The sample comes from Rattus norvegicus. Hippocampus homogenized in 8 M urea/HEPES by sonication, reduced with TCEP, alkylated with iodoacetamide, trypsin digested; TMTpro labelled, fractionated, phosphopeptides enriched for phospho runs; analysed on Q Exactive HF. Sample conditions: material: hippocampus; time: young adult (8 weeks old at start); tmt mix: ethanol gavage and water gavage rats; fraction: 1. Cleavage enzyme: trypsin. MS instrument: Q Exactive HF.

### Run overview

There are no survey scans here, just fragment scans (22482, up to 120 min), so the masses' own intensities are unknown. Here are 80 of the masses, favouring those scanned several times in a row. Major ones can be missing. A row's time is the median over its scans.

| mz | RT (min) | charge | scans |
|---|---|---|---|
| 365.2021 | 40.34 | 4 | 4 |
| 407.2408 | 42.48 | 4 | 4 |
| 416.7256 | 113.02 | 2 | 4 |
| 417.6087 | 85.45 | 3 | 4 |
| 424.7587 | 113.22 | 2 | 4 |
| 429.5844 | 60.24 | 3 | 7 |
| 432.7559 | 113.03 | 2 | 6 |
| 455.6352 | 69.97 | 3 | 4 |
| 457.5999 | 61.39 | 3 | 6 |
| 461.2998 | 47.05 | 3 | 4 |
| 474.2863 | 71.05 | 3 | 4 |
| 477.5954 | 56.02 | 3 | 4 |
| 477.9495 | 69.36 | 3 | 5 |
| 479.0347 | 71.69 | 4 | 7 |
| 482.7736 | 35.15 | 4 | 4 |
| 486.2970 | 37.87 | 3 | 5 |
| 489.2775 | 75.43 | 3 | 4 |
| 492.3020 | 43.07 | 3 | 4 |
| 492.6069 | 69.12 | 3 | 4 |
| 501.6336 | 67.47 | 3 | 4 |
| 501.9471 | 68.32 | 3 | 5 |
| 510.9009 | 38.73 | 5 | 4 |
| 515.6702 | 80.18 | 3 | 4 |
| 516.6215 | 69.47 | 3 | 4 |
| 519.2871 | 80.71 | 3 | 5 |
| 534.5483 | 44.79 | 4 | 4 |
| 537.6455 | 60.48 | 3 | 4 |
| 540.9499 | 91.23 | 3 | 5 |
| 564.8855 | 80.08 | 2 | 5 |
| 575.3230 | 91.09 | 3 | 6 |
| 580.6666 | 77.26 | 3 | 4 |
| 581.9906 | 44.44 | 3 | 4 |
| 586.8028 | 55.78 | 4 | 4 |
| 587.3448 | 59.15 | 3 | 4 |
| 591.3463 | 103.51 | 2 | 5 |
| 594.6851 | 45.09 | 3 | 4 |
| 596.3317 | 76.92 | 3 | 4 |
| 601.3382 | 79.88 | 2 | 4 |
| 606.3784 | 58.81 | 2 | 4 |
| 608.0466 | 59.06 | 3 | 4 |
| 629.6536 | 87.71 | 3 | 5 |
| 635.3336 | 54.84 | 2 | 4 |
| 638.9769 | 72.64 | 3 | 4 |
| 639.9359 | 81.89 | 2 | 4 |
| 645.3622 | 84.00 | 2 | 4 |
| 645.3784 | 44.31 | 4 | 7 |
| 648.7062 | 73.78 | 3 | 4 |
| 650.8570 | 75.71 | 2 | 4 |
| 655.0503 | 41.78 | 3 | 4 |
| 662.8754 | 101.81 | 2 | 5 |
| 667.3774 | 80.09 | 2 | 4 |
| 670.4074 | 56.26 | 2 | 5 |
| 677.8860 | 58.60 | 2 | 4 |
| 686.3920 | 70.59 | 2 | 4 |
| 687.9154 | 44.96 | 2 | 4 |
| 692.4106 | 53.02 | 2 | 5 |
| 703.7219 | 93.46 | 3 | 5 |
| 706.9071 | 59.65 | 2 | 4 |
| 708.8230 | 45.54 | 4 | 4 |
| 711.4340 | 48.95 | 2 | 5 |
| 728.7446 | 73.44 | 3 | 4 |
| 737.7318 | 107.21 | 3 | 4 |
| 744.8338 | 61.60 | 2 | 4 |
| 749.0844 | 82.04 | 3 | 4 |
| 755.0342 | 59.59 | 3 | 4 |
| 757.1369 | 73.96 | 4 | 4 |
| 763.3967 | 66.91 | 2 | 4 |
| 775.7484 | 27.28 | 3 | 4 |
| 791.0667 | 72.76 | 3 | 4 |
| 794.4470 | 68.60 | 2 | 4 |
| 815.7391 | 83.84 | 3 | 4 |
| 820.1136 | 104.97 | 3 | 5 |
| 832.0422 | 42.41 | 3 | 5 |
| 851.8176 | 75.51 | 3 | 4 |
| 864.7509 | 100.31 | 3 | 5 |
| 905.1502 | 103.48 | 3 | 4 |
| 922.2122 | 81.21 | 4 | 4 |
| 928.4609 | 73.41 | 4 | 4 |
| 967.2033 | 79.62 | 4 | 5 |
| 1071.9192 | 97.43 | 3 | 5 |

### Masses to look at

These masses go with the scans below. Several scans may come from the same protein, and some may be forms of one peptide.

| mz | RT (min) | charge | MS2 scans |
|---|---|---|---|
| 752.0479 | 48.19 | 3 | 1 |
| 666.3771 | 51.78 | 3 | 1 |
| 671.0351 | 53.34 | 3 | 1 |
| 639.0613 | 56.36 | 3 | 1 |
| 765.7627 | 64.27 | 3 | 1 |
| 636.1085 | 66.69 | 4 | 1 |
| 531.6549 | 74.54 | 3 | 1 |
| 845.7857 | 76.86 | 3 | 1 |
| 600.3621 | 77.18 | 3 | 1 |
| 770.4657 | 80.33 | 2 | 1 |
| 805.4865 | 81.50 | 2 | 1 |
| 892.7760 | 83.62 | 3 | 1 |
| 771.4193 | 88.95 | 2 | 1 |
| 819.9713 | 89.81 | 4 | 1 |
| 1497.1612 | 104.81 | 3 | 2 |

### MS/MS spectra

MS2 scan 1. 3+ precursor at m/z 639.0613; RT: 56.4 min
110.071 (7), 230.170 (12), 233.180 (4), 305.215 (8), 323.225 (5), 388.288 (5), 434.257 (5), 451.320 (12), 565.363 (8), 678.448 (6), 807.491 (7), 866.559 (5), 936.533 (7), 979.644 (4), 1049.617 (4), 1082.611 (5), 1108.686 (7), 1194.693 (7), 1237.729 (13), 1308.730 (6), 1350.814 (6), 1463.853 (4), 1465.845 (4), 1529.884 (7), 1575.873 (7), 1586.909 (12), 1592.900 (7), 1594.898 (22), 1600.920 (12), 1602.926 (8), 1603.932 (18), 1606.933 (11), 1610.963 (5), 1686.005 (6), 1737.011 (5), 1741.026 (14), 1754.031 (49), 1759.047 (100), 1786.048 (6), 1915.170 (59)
Peak assignments: {"305.215": "intact tag", "434.257": "b(1)", "451.320": "y(1)", "565.363": "y(2)", "678.448": "y(3)", "807.491": "y(4)", "866.559": "b(2)", "936.533": "y(5)", "979.644": "b(3)", "1049.617": "y(6)", "1108.686": "b(4)", "1237.729": "b(5)", "1350.814": "b(6)", "1915.170": "precursor"}
Top hit: [+304.2071]-EK[+304.2071]IEELNK[+304.2071]
Conf.: 0.99
From: Ankyrin repeat domain-containing protein 17 (Ankrd17, A0A8I6AAR9)

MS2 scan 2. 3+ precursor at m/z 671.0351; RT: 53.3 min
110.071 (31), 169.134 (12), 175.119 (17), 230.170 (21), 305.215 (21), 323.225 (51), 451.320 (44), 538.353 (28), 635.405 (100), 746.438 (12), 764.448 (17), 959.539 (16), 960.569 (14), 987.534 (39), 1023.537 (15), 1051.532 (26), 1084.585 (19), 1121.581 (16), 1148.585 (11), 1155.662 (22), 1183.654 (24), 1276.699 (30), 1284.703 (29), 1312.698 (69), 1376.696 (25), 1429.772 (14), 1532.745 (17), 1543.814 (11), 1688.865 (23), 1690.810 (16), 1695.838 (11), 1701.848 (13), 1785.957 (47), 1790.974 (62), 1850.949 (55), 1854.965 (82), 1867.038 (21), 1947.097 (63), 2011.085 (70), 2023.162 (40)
Peak assignments: {"305.215": "intact tag", "451.320": "y(1)", "538.353": "y(2)", "635.405": "y(3)", "746.438": "y(4)-H2O", "764.448": "y(4)", "960.569": "y(6)", "987.534": "b(6)-CH4SO", "1023.537": "a(6)", "1051.532": "b(6)", "1084.585": "b(7)-CH4SO", "1148.585": "b(7)", "1183.654": "b(8)-CH4SO", "1312.698": "b(9)-CH4SO", "1376.696": "b(9)", "2011.085": "precursor"}
Top hit: [+304.2071]-RM[+15.9949]EWGAPVEPSK[+304.2071]
Conf.: 0.99
From: G1 to S phase transition 2 (Gspt2, A0A096MJE3)

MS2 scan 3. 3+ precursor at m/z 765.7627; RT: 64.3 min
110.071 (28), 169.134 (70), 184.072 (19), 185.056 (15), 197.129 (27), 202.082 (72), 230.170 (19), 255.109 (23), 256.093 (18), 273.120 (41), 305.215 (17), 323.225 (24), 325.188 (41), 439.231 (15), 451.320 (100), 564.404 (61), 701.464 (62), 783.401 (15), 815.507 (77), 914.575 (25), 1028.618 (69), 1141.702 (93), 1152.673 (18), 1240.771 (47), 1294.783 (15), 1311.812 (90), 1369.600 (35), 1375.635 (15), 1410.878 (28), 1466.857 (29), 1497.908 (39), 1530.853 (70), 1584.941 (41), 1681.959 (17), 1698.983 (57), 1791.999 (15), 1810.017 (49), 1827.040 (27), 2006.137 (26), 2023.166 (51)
Peak assignments: {"110.071": "H immonium", "169.134": "PV-CO internal", "184.072": "b(2)-H2O", "185.056": "b(2)-NH3", "197.129": "PV internal", "202.082": "b(2)", "255.109": "b(3)-H2O", "256.093": "b(3)-NH3", "273.120": "b(3)", "305.215": "intact tag", "325.188": "PVQ internal", "439.231": "PVQN internal", "451.320": "y(1)", "564.404": "y(2)", "701.464": "y(3)", "815.507": "y(4)", "914.575": "y(5)", "1028.618": "y(6)", "1141.702": "y(7)", "1240.771": "y(8)", "1294.783": "y(9)-NH3", "1311.812": "y(9)", "1410.878": "y(10)", "1497.908": "y(11)", "1584.941": "y(12)", "1681.959": "y(13)-NH3", "1698.983": "y(13)", "1810.017": "y(14)-NH3", "1827.040": "y(14)", "2006.137": "y(16)-NH3", "2023.166": "y(16)"}
Top hit: NSAPVQNSSVAVLNVNHIK[+304.2071]
Conf.: 0.99
From: Ankyrin repeat domain-containing protein 17 (Ankrd17, A0A8I6AAR9)

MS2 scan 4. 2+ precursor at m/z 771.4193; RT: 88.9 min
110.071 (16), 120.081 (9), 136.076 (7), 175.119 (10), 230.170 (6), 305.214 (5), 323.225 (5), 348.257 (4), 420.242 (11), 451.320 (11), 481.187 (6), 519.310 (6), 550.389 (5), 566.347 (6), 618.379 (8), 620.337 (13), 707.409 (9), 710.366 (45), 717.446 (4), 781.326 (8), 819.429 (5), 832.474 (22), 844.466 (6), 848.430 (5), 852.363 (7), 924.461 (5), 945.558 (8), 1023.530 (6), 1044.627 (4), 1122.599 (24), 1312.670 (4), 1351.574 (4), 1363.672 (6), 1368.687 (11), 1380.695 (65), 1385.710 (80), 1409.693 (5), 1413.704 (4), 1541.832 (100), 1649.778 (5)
Peak assignments: {"136.076": "Y immonium", "175.119": "y(1)", "305.214": "intact tag", "420.242": "b(1)", "481.187": "y(3)-NH3", "519.310": "b(2)", "618.379": "b(3)", "710.366": "y(5)", "717.446": "b(4)", "832.474": "b(5)", "924.461": "y(7)", "945.558": "b(6)", "1023.530": "y(8)", "1044.627": "b(7)", "1122.599": "y(9)", "1541.832": "precursor"}
Top hit: [+304.2071]-DVVVDLVC[+57.0215]YR
Conf.: 0.99
From: 2-oxoglutarate dehydrogenase complex component E1 (Ogdh, Q5XI78) (or a close relative)

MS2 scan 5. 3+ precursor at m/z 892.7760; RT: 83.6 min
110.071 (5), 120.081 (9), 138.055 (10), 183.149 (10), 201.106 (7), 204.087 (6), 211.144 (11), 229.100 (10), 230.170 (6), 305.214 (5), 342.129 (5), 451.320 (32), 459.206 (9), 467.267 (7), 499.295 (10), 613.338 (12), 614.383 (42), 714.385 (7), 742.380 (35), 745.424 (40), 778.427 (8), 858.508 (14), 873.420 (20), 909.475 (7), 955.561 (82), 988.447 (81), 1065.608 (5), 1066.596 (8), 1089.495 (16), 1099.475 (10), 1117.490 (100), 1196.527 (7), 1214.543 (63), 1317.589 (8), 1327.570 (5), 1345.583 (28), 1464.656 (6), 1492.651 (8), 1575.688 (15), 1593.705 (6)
Peak assignments: {"110.071": "H immonium", "120.081": "F immonium", "183.149": "PL-CO internal", "201.106": "PM-CO internal", "211.144": "PL internal", "229.100": "PM internal", "305.214": "intact tag", "342.129": "DEP internal", "451.320": "y(1)", "499.295": "b(2)", "613.338": "b(3)", "614.383": "y(2)", "714.385": "a(4)", "742.380": "b(4)", "745.424": "y(3)", "858.508": "y(4)", "873.420": "b(5)", "955.561": "y(5)", "988.447": "b(6)", "1066.596": "y(6)-NH3", "1089.495": "a(7)", "1099.475": "b(7)-H2O", "1117.490": "b(7)", "1196.527": "b(8)-H2O", "1214.543": "b(8)", "1317.589": "a(9)", "1327.570": "b(9)-H2O", "1345.583": "b(9)", "1464.656": "a(10)", "1492.651": "b(10)", "1575.688": "b(11)-H2O", "1593.705": "b(11)"}
Top hit: [+304.2071]-GHNEMDEPMFTQPLMYK[+304.2071]
Conf.: 0.99
From: 2-oxoglutarate dehydrogenase complex component E1 (Ogdh, Q5XI78) (or a close relative)

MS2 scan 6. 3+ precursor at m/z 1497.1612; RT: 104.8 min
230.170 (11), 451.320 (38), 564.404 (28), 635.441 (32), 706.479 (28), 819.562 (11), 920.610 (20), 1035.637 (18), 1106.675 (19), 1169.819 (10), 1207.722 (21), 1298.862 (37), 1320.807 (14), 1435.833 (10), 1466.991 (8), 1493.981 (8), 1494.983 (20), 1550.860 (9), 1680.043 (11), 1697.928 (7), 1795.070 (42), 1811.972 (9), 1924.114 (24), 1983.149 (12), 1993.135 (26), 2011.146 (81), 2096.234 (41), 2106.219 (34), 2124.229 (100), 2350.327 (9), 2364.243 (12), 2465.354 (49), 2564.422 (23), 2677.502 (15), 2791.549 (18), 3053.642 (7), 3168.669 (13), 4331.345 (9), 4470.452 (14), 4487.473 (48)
Peak assignments: {"451.320": "y(1)", "564.404": "y(2)", "635.441": "y(3)", "706.479": "y(4)", "819.562": "y(5)", "920.610": "y(6)", "1035.637": "y(7)", "1106.675": "y(8)", "1169.819": "b(2)", "1207.722": "y(9)", "1298.862": "b(3)", "1320.807": "y(10)", "1435.833": "y(11)", "1466.991": "a(5)", "1494.983": "b(5)", "1550.860": "y(12)", "1697.928": "y(13)", "1811.972": "y(14)"}
Top hit: [+304.2071]-K[+304.2071]K[+304.2071]EPVGEDESIPEDVLNFDDLTADTLAALK[+304.2071]
Conf.: 0.99
From: Serine--tRNA ligase, cytoplasmic (Sars1, Q6P799)

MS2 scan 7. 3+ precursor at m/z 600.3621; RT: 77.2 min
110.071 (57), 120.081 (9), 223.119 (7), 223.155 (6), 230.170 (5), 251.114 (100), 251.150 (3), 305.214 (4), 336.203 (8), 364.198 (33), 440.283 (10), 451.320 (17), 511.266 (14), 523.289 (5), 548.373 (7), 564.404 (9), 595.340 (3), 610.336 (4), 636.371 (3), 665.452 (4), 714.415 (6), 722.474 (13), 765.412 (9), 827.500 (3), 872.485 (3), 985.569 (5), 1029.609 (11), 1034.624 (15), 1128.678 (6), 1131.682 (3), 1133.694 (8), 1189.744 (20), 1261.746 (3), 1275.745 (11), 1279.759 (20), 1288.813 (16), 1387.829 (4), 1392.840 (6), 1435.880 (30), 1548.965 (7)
Peak assignments: {"305.214": "intact tag", "451.320": "y(1)", "722.474": "y(4)"}
Top hit: [+304.2071]-VYGLPWGIGTK[+304.2071]
Conf.: 0.45
Alternatives: [+304.2071]-YLAPSGPSGTLK[+304.2071] (prob. 0.15); other (prob. 0.40)
From: Sodium-dependent nucleobase transporter 1 (Slc23a4, D2KX48), if the peptide is right

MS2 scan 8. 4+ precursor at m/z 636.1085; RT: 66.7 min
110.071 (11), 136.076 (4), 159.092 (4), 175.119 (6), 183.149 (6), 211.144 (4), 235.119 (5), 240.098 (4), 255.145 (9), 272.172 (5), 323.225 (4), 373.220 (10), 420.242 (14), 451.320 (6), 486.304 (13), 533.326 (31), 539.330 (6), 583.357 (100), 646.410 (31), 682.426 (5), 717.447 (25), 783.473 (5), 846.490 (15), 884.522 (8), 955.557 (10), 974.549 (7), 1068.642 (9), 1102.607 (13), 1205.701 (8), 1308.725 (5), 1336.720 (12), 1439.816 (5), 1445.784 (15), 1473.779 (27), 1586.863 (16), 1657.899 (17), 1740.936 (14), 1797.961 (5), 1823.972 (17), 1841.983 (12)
Peak assignments: {"110.071": "H immonium", "175.119": "y(1)", "183.149": "PL-CO internal", "211.144": "PL internal", "235.119": "PH internal", "255.145": "y(2)-NH3", "272.172": "y(2)", "373.220": "y(3)", "420.242": "b(1)", "486.304": "y(4)", "533.326": "b(2)", "583.357": "y(5)", "646.410": "b(3)", "682.426": "y(6)", "717.447": "b(4)", "783.473": "y(7)", "846.490": "b(5)", "884.522": "y(8)", "955.557": "y(9)", "974.549": "b(6)", "1068.642": "y(10)", "1102.607": "b(7)", "1205.701": "y(11)", "1308.725": "a(9)", "1336.720": "b(9)", "1439.816": "y(13)", "1445.784": "a(10)", "1473.779": "b(10)", "1586.863": "b(11)", "1657.899": "b(12)", "1740.936": "b(13)-H2O", "1841.983": "b(14)-H2O"}
Top hit: [+304.2071]-DLLAEQQPHHLATTVPLTPR
Conf.: 0.99
From: Endonuclease/exonuclease/phosphatase family domain-containing protein 1 (Eepd1, Q5XI74)

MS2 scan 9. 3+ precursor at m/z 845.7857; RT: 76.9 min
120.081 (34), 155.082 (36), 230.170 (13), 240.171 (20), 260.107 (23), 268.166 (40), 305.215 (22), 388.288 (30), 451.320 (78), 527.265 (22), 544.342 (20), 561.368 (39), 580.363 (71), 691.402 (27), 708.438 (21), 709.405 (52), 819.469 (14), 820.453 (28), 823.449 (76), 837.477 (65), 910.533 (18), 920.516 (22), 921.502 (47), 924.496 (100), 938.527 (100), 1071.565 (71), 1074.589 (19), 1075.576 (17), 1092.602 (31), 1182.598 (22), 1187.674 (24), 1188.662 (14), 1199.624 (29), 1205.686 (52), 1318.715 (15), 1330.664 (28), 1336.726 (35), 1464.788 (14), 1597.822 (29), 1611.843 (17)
Peak assignments: {"120.081": "F immonium", "155.082": "PG internal", "260.107": "MQ internal", "268.166": "PGI internal", "305.215": "intact tag", "451.320": "y(1)", "527.265": "PGIMQ internal", "544.342": "b(2)-NH3", "561.368": "b(2)", "580.363": "y(2)", "708.438": "b(3)", "709.405": "y(3)", "819.469": "b(4)-H2O", "820.453": "b(4)-NH3", "823.449": "y(4)", "837.477": "b(4)", "910.533": "a(5)", "920.516": "b(5)-H2O", "921.502": "b(5)-NH3", "924.496": "y(5)", "938.527": "b(5)", "1071.565": "y(6)", "1074.589": "b(7)-H2O", "1075.576": "b(7)-NH3", "1092.602": "b(7)", "1182.598": "y(7)-NH3", "1187.674": "b(8)-H2O", "1188.662": "b(8)-NH3", "1199.624": "y(7)", "1205.686": "b(8)", "1318.715": "b(9)-H2O", "1330.664": "y(8)", "1336.726": "b(9)", "1464.788": "b(10)", "1597.822": "y(11)", "1611.843": "b(11)"}
Top hit: QK[+304.2071]FETPGIMQFTNEEK[+304.2071]
Conf.: 0.99
From: 2-oxoglutarate dehydrogenase complex component E1 (Ogdh, Q5XI78)

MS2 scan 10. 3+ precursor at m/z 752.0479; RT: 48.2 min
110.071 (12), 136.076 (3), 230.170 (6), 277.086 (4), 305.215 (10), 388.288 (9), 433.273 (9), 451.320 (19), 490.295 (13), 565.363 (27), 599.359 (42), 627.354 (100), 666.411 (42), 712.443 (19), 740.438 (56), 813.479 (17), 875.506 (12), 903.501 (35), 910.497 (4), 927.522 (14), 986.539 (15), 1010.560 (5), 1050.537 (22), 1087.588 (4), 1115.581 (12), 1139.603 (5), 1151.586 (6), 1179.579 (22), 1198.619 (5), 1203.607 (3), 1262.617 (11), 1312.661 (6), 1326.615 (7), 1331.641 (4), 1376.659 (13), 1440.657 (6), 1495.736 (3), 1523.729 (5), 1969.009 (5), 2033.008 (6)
Peak assignments: no assignments
Top hit: none found

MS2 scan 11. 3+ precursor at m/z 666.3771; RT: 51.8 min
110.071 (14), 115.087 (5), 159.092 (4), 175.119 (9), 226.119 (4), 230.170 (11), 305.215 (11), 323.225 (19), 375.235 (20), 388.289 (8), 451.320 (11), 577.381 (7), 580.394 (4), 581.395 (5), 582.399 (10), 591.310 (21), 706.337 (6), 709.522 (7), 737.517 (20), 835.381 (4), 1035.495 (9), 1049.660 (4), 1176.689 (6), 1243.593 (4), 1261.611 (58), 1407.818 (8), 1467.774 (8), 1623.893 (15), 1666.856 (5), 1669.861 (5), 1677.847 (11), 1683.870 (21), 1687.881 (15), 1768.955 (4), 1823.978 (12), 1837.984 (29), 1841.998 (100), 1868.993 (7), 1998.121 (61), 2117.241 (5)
Peak assignments: {"175.119": "y(1)", "305.215": "intact tag", "375.235": "y(3)", "591.310": "y(5)", "706.337": "y(6)", "709.522": "a(1)", "737.517": "b(1)", "835.381": "y(7)", "1035.495": "y(9)", "1049.660": "b(4)"}
Top hit: [+304.2071]-K[+304.2071]PQSLEDTDLSR
Conf.: 0.99
From: Monoacylglycerol lipase ABHD2 (Abhd2, A0A0G2K337)

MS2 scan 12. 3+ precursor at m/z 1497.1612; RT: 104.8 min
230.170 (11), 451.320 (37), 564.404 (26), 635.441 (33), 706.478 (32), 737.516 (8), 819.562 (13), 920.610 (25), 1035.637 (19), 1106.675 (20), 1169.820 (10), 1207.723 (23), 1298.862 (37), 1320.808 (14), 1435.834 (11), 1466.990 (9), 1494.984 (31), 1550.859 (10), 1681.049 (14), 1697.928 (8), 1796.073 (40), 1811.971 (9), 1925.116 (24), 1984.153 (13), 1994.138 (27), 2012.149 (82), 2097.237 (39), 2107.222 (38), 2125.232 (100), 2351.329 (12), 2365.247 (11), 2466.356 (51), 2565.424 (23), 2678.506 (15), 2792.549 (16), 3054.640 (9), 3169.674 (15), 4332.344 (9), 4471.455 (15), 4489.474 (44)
Same precursor as scan 6 and at about the same time. The peaks in common include scan 6's y(7), y(8), y(9), y(10), y(11), y(12), y(13) and y(14).
Peak assignments: {"451.320": "y(1)", "564.404": "y(2)", "635.441": "y(3)", "706.478": "y(4)", "737.516": "b(1)", "819.562": "y(5)", "920.610": "y(6)", "1035.637": "y(7)", "1106.675": "y(8)", "1169.820": "b(2)", "1207.723": "y(9)", "1298.862": "b(3)", "1320.808": "y(10)", "1435.834": "y(11)", "1466.990": "a(5)", "1494.984": "b(5)", "1550.859": "y(12)", "1681.049": "b(7)", "1697.928": "y(13)", "1796.073": "b(8)", "1811.971": "y(14)", "1925.116": "b(9)", "1984.153": "a(10)", "1994.138": "b(10)-H2O", "2012.149": "b(10)", "2097.237": "a(11)", "2107.222": "b(11)-H2O", "2125.232": "b(11)", "2351.329": "b(13)", "2365.247": "y(19)", "2466.356": "b(14)", "2565.424": "b(15)", "2678.506": "b(16)", "2792.549": "b(17)", "3054.640": "b(19)", "3169.674": "b(20)", "4489.474": "precursor"}
Top hit: [+304.2071]-K[+304.2071]K[+304.2071]EPVGEDESIPEDVLNFDDLTADTLAALK[+304.2071]
Conf.: 0.99
From: Serine--tRNA ligase, cytoplasmic (Sars1, Q6P799)

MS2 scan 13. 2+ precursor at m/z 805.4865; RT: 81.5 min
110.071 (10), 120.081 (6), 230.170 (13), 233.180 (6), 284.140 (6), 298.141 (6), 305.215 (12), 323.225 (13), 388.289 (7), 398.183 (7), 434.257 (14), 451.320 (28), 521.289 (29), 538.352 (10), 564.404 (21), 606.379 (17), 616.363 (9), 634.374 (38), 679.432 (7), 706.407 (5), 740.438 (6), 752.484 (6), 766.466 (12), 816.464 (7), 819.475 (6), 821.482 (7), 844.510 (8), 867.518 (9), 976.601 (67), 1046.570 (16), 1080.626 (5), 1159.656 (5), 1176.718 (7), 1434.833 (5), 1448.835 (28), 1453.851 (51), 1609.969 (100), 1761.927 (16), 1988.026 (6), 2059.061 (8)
Peak assignments: {"305.215": "intact tag", "434.257": "b(1)", "451.320": "y(1)", "521.289": "b(2)", "564.404": "y(2)", "606.379": "a(3)", "616.363": "b(3)-H2O", "634.374": "b(3)", "679.432": "y(3)", "766.466": "y(4)", "844.510": "b(5)", "976.601": "y(6)", "1046.570": "b(7)", "1159.656": "b(8)", "1176.718": "y(8)", "1609.969": "precursor"}
Top hit: [+304.2071]-ESIPLSDLK[+304.2071]
Conf.: 0.99
From: TBC1 domain containing kinase (Tbck, A0ABK0M685)

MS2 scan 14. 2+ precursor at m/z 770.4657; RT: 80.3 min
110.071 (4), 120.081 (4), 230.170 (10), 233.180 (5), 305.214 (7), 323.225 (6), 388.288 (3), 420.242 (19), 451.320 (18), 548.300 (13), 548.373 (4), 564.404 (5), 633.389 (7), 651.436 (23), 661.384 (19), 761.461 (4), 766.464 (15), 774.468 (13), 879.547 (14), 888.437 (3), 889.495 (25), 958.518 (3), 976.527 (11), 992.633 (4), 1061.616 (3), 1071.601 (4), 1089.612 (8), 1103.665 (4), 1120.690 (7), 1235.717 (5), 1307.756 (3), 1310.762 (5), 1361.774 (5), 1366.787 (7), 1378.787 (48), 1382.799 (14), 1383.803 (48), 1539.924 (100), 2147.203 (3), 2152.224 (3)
Peak assignments: {"305.214": "intact tag", "420.242": "b(1)", "451.320": "y(1)", "548.300": "b(2)", "564.404": "y(2)", "633.389": "a(3)", "651.436": "y(3)", "661.384": "b(3)", "761.461": "precursor-H2O^2", "766.464": "y(4)", "774.468": "b(4)", "879.547": "y(5)", "889.495": "b(5)", "958.518": "b(6)-H2O", "976.527": "b(6)", "992.633": "y(6)", "1061.616": "a(7)", "1071.601": "b(7)-H2O", "1089.612": "b(7)", "1103.665": "y(7)-NH3", "1120.690": "y(7)", "1539.924": "precursor"}
Top hit: [+304.2071]-DQIIDSLK[+304.2071]
Conf.: 0.99
From: SCY1-like protein 2 (Scyl2, A0A0G2JVC2)

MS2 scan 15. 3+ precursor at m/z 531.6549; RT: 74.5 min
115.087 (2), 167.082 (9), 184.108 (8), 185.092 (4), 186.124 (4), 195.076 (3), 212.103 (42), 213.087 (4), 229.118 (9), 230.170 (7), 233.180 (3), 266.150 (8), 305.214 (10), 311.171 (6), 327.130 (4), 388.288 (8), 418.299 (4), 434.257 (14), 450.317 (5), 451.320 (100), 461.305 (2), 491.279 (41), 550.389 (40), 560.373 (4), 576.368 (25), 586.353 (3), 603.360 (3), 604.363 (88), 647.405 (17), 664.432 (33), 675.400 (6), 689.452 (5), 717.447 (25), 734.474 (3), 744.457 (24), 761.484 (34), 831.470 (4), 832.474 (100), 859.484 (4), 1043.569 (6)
Peak assignments: {"184.108": "PN-CO internal", "185.092": "DP-CO internal", "212.103": "PN internal", "213.087": "DP internal", "229.118": "LD internal", "305.214": "intact tag", "311.171": "PNV internal", "327.130": "DPN internal", "434.257": "b(1)", "451.320": "y(1)", "491.279": "b(2)", "550.389": "y(2)", "576.368": "a(3)", "586.353": "b(3)-H2O", "604.363": "b(3)", "647.405": "y(3)-NH3", "664.432": "y(3)", "689.452": "a(4)", "717.447": "b(4)", "744.457": "y(4)-NH3", "761.484": "y(4)", "832.474": "b(5)", "859.484": "y(5)-NH3", "1043.569": "b(7)"}
Top hit: [+304.2071]-EGLLDPNVK[+304.2071]
Conf.: 0.99
From: ERI1 exoribonuclease family member 3 (Eri3, M0R8C5)

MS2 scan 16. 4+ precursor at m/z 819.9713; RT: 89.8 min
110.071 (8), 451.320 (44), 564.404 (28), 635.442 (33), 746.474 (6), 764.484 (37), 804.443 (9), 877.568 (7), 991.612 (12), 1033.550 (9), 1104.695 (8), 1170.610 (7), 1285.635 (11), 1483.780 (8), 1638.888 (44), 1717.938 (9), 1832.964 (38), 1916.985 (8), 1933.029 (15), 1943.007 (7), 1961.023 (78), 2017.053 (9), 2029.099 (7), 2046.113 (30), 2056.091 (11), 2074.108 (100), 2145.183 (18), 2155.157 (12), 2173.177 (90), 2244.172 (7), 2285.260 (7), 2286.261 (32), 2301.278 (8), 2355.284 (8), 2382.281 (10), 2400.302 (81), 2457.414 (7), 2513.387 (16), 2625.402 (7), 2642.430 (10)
Peak assignments: {"110.071": "H immonium", "451.320": "y(1)", "564.404": "y(2)", "635.442": "y(3)", "746.474": "y(4)-H2O", "764.484": "y(4)", "804.443": "b(4)", "877.568": "y(5)", "991.612": "y(6)", "1033.550": "b(6)", "1104.695": "y(7)", "1170.610": "b(7)", "1285.635": "b(8)", "1717.938": "b(9)", "1832.964": "b(10)", "1933.029": "a(11)", "1943.007": "b(11)-H2O", "1961.023": "b(11)", "2046.113": "a(12)", "2056.091": "b(12)-H2O", "2074.108": "b(12)", "2145.183": "a(13)", "2155.157": "b(13)-H2O", "2173.177": "b(13)", "2286.261": "b(14)", "2382.281": "b(15)-H2O", "2400.302": "b(15)", "2513.387": "b(16)", "2625.402": "b(17)-NH3", "2642.430": "b(17)"}
Top hit: [+304.2071]-QLEETQHDK[+304.2071]DQLVLNIEALK[+304.2071]
Conf.: 0.99
From: PTPRF interacting protein alpha 1 (Ppfia1, A0A0G2K3L9)

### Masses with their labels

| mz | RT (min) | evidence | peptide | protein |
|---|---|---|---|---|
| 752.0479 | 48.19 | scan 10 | not assigned | - |
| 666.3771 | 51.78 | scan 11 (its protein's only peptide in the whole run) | [+304.2071]-K[+304.2071]PQSLEDTDLSR | Abhd2 (rests on one peptide) |
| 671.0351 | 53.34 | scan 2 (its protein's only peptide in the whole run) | [+304.2071]-RM[+15.9949]EWGAPVEPSK[+304.2071] | Gspt2 (rests on one peptide) |
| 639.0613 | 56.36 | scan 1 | [+304.2071]-EK[+304.2071]IEELNK[+304.2071] | Ankrd17 |
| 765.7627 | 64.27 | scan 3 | NSAPVQNSSVAVLNVNHIK[+304.2071] | Ankrd17 |
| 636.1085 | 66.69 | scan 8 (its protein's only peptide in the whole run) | [+304.2071]-DLLAEQQPHHLATTVPLTPR | Eepd1 (rests on one peptide) |
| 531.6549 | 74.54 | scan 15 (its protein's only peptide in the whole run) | [+304.2071]-EGLLDPNVK[+304.2071] | Eri3 (rests on one peptide) |
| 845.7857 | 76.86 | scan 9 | QK[+304.2071]FETPGIMQFTNEEK[+304.2071] | Ogdh |
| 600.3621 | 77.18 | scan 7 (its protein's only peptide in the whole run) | [+304.2071]-VYGLPWGIGTK[+304.2071] (only a guess) | Slc23a4, if the peptide is right (rests on one peptide) |
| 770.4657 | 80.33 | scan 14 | [+304.2071]-DQIIDSLK[+304.2071] | Scyl2 |
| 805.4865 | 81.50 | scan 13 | [+304.2071]-ESIPLSDLK[+304.2071] | Tbck |
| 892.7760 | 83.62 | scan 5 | [+304.2071]-GHNEMDEPMFTQPLMYK[+304.2071] | Ogdh (or a close relative) |
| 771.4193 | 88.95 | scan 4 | [+304.2071]-DVVVDLVC[+57.0215]YR | Ogdh (or a close relative) |
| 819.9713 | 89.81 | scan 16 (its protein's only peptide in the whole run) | [+304.2071]-QLEETQHDK[+304.2071]DQLVLNIEALK[+304.2071] | Ppfia1 (rests on one peptide) |
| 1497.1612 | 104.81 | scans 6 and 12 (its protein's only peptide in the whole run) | [+304.2071]-K[+304.2071]K[+304.2071]EPVGEDESIPEDVLNFDDLTADTLAALK[+304.2071] | Sars1 (rests on one peptide) |

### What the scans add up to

- Scans 1 and 3: 2 peptides of Ankyrin repeat domain-containing protein 17 (Ankrd17, A0A8I6AAR9). These scans cover residues 831-838 and 2200-2218 of its 2622 residues.
- Scans 4, 5 and 9: 3 peptides of 2-oxoglutarate dehydrogenase complex component E1 (Ogdh, Q5XI78). These scans cover residues 236-251, 500-509 and 512-528 of its 1023 residues. 2 of the peptides could also come from a close relative.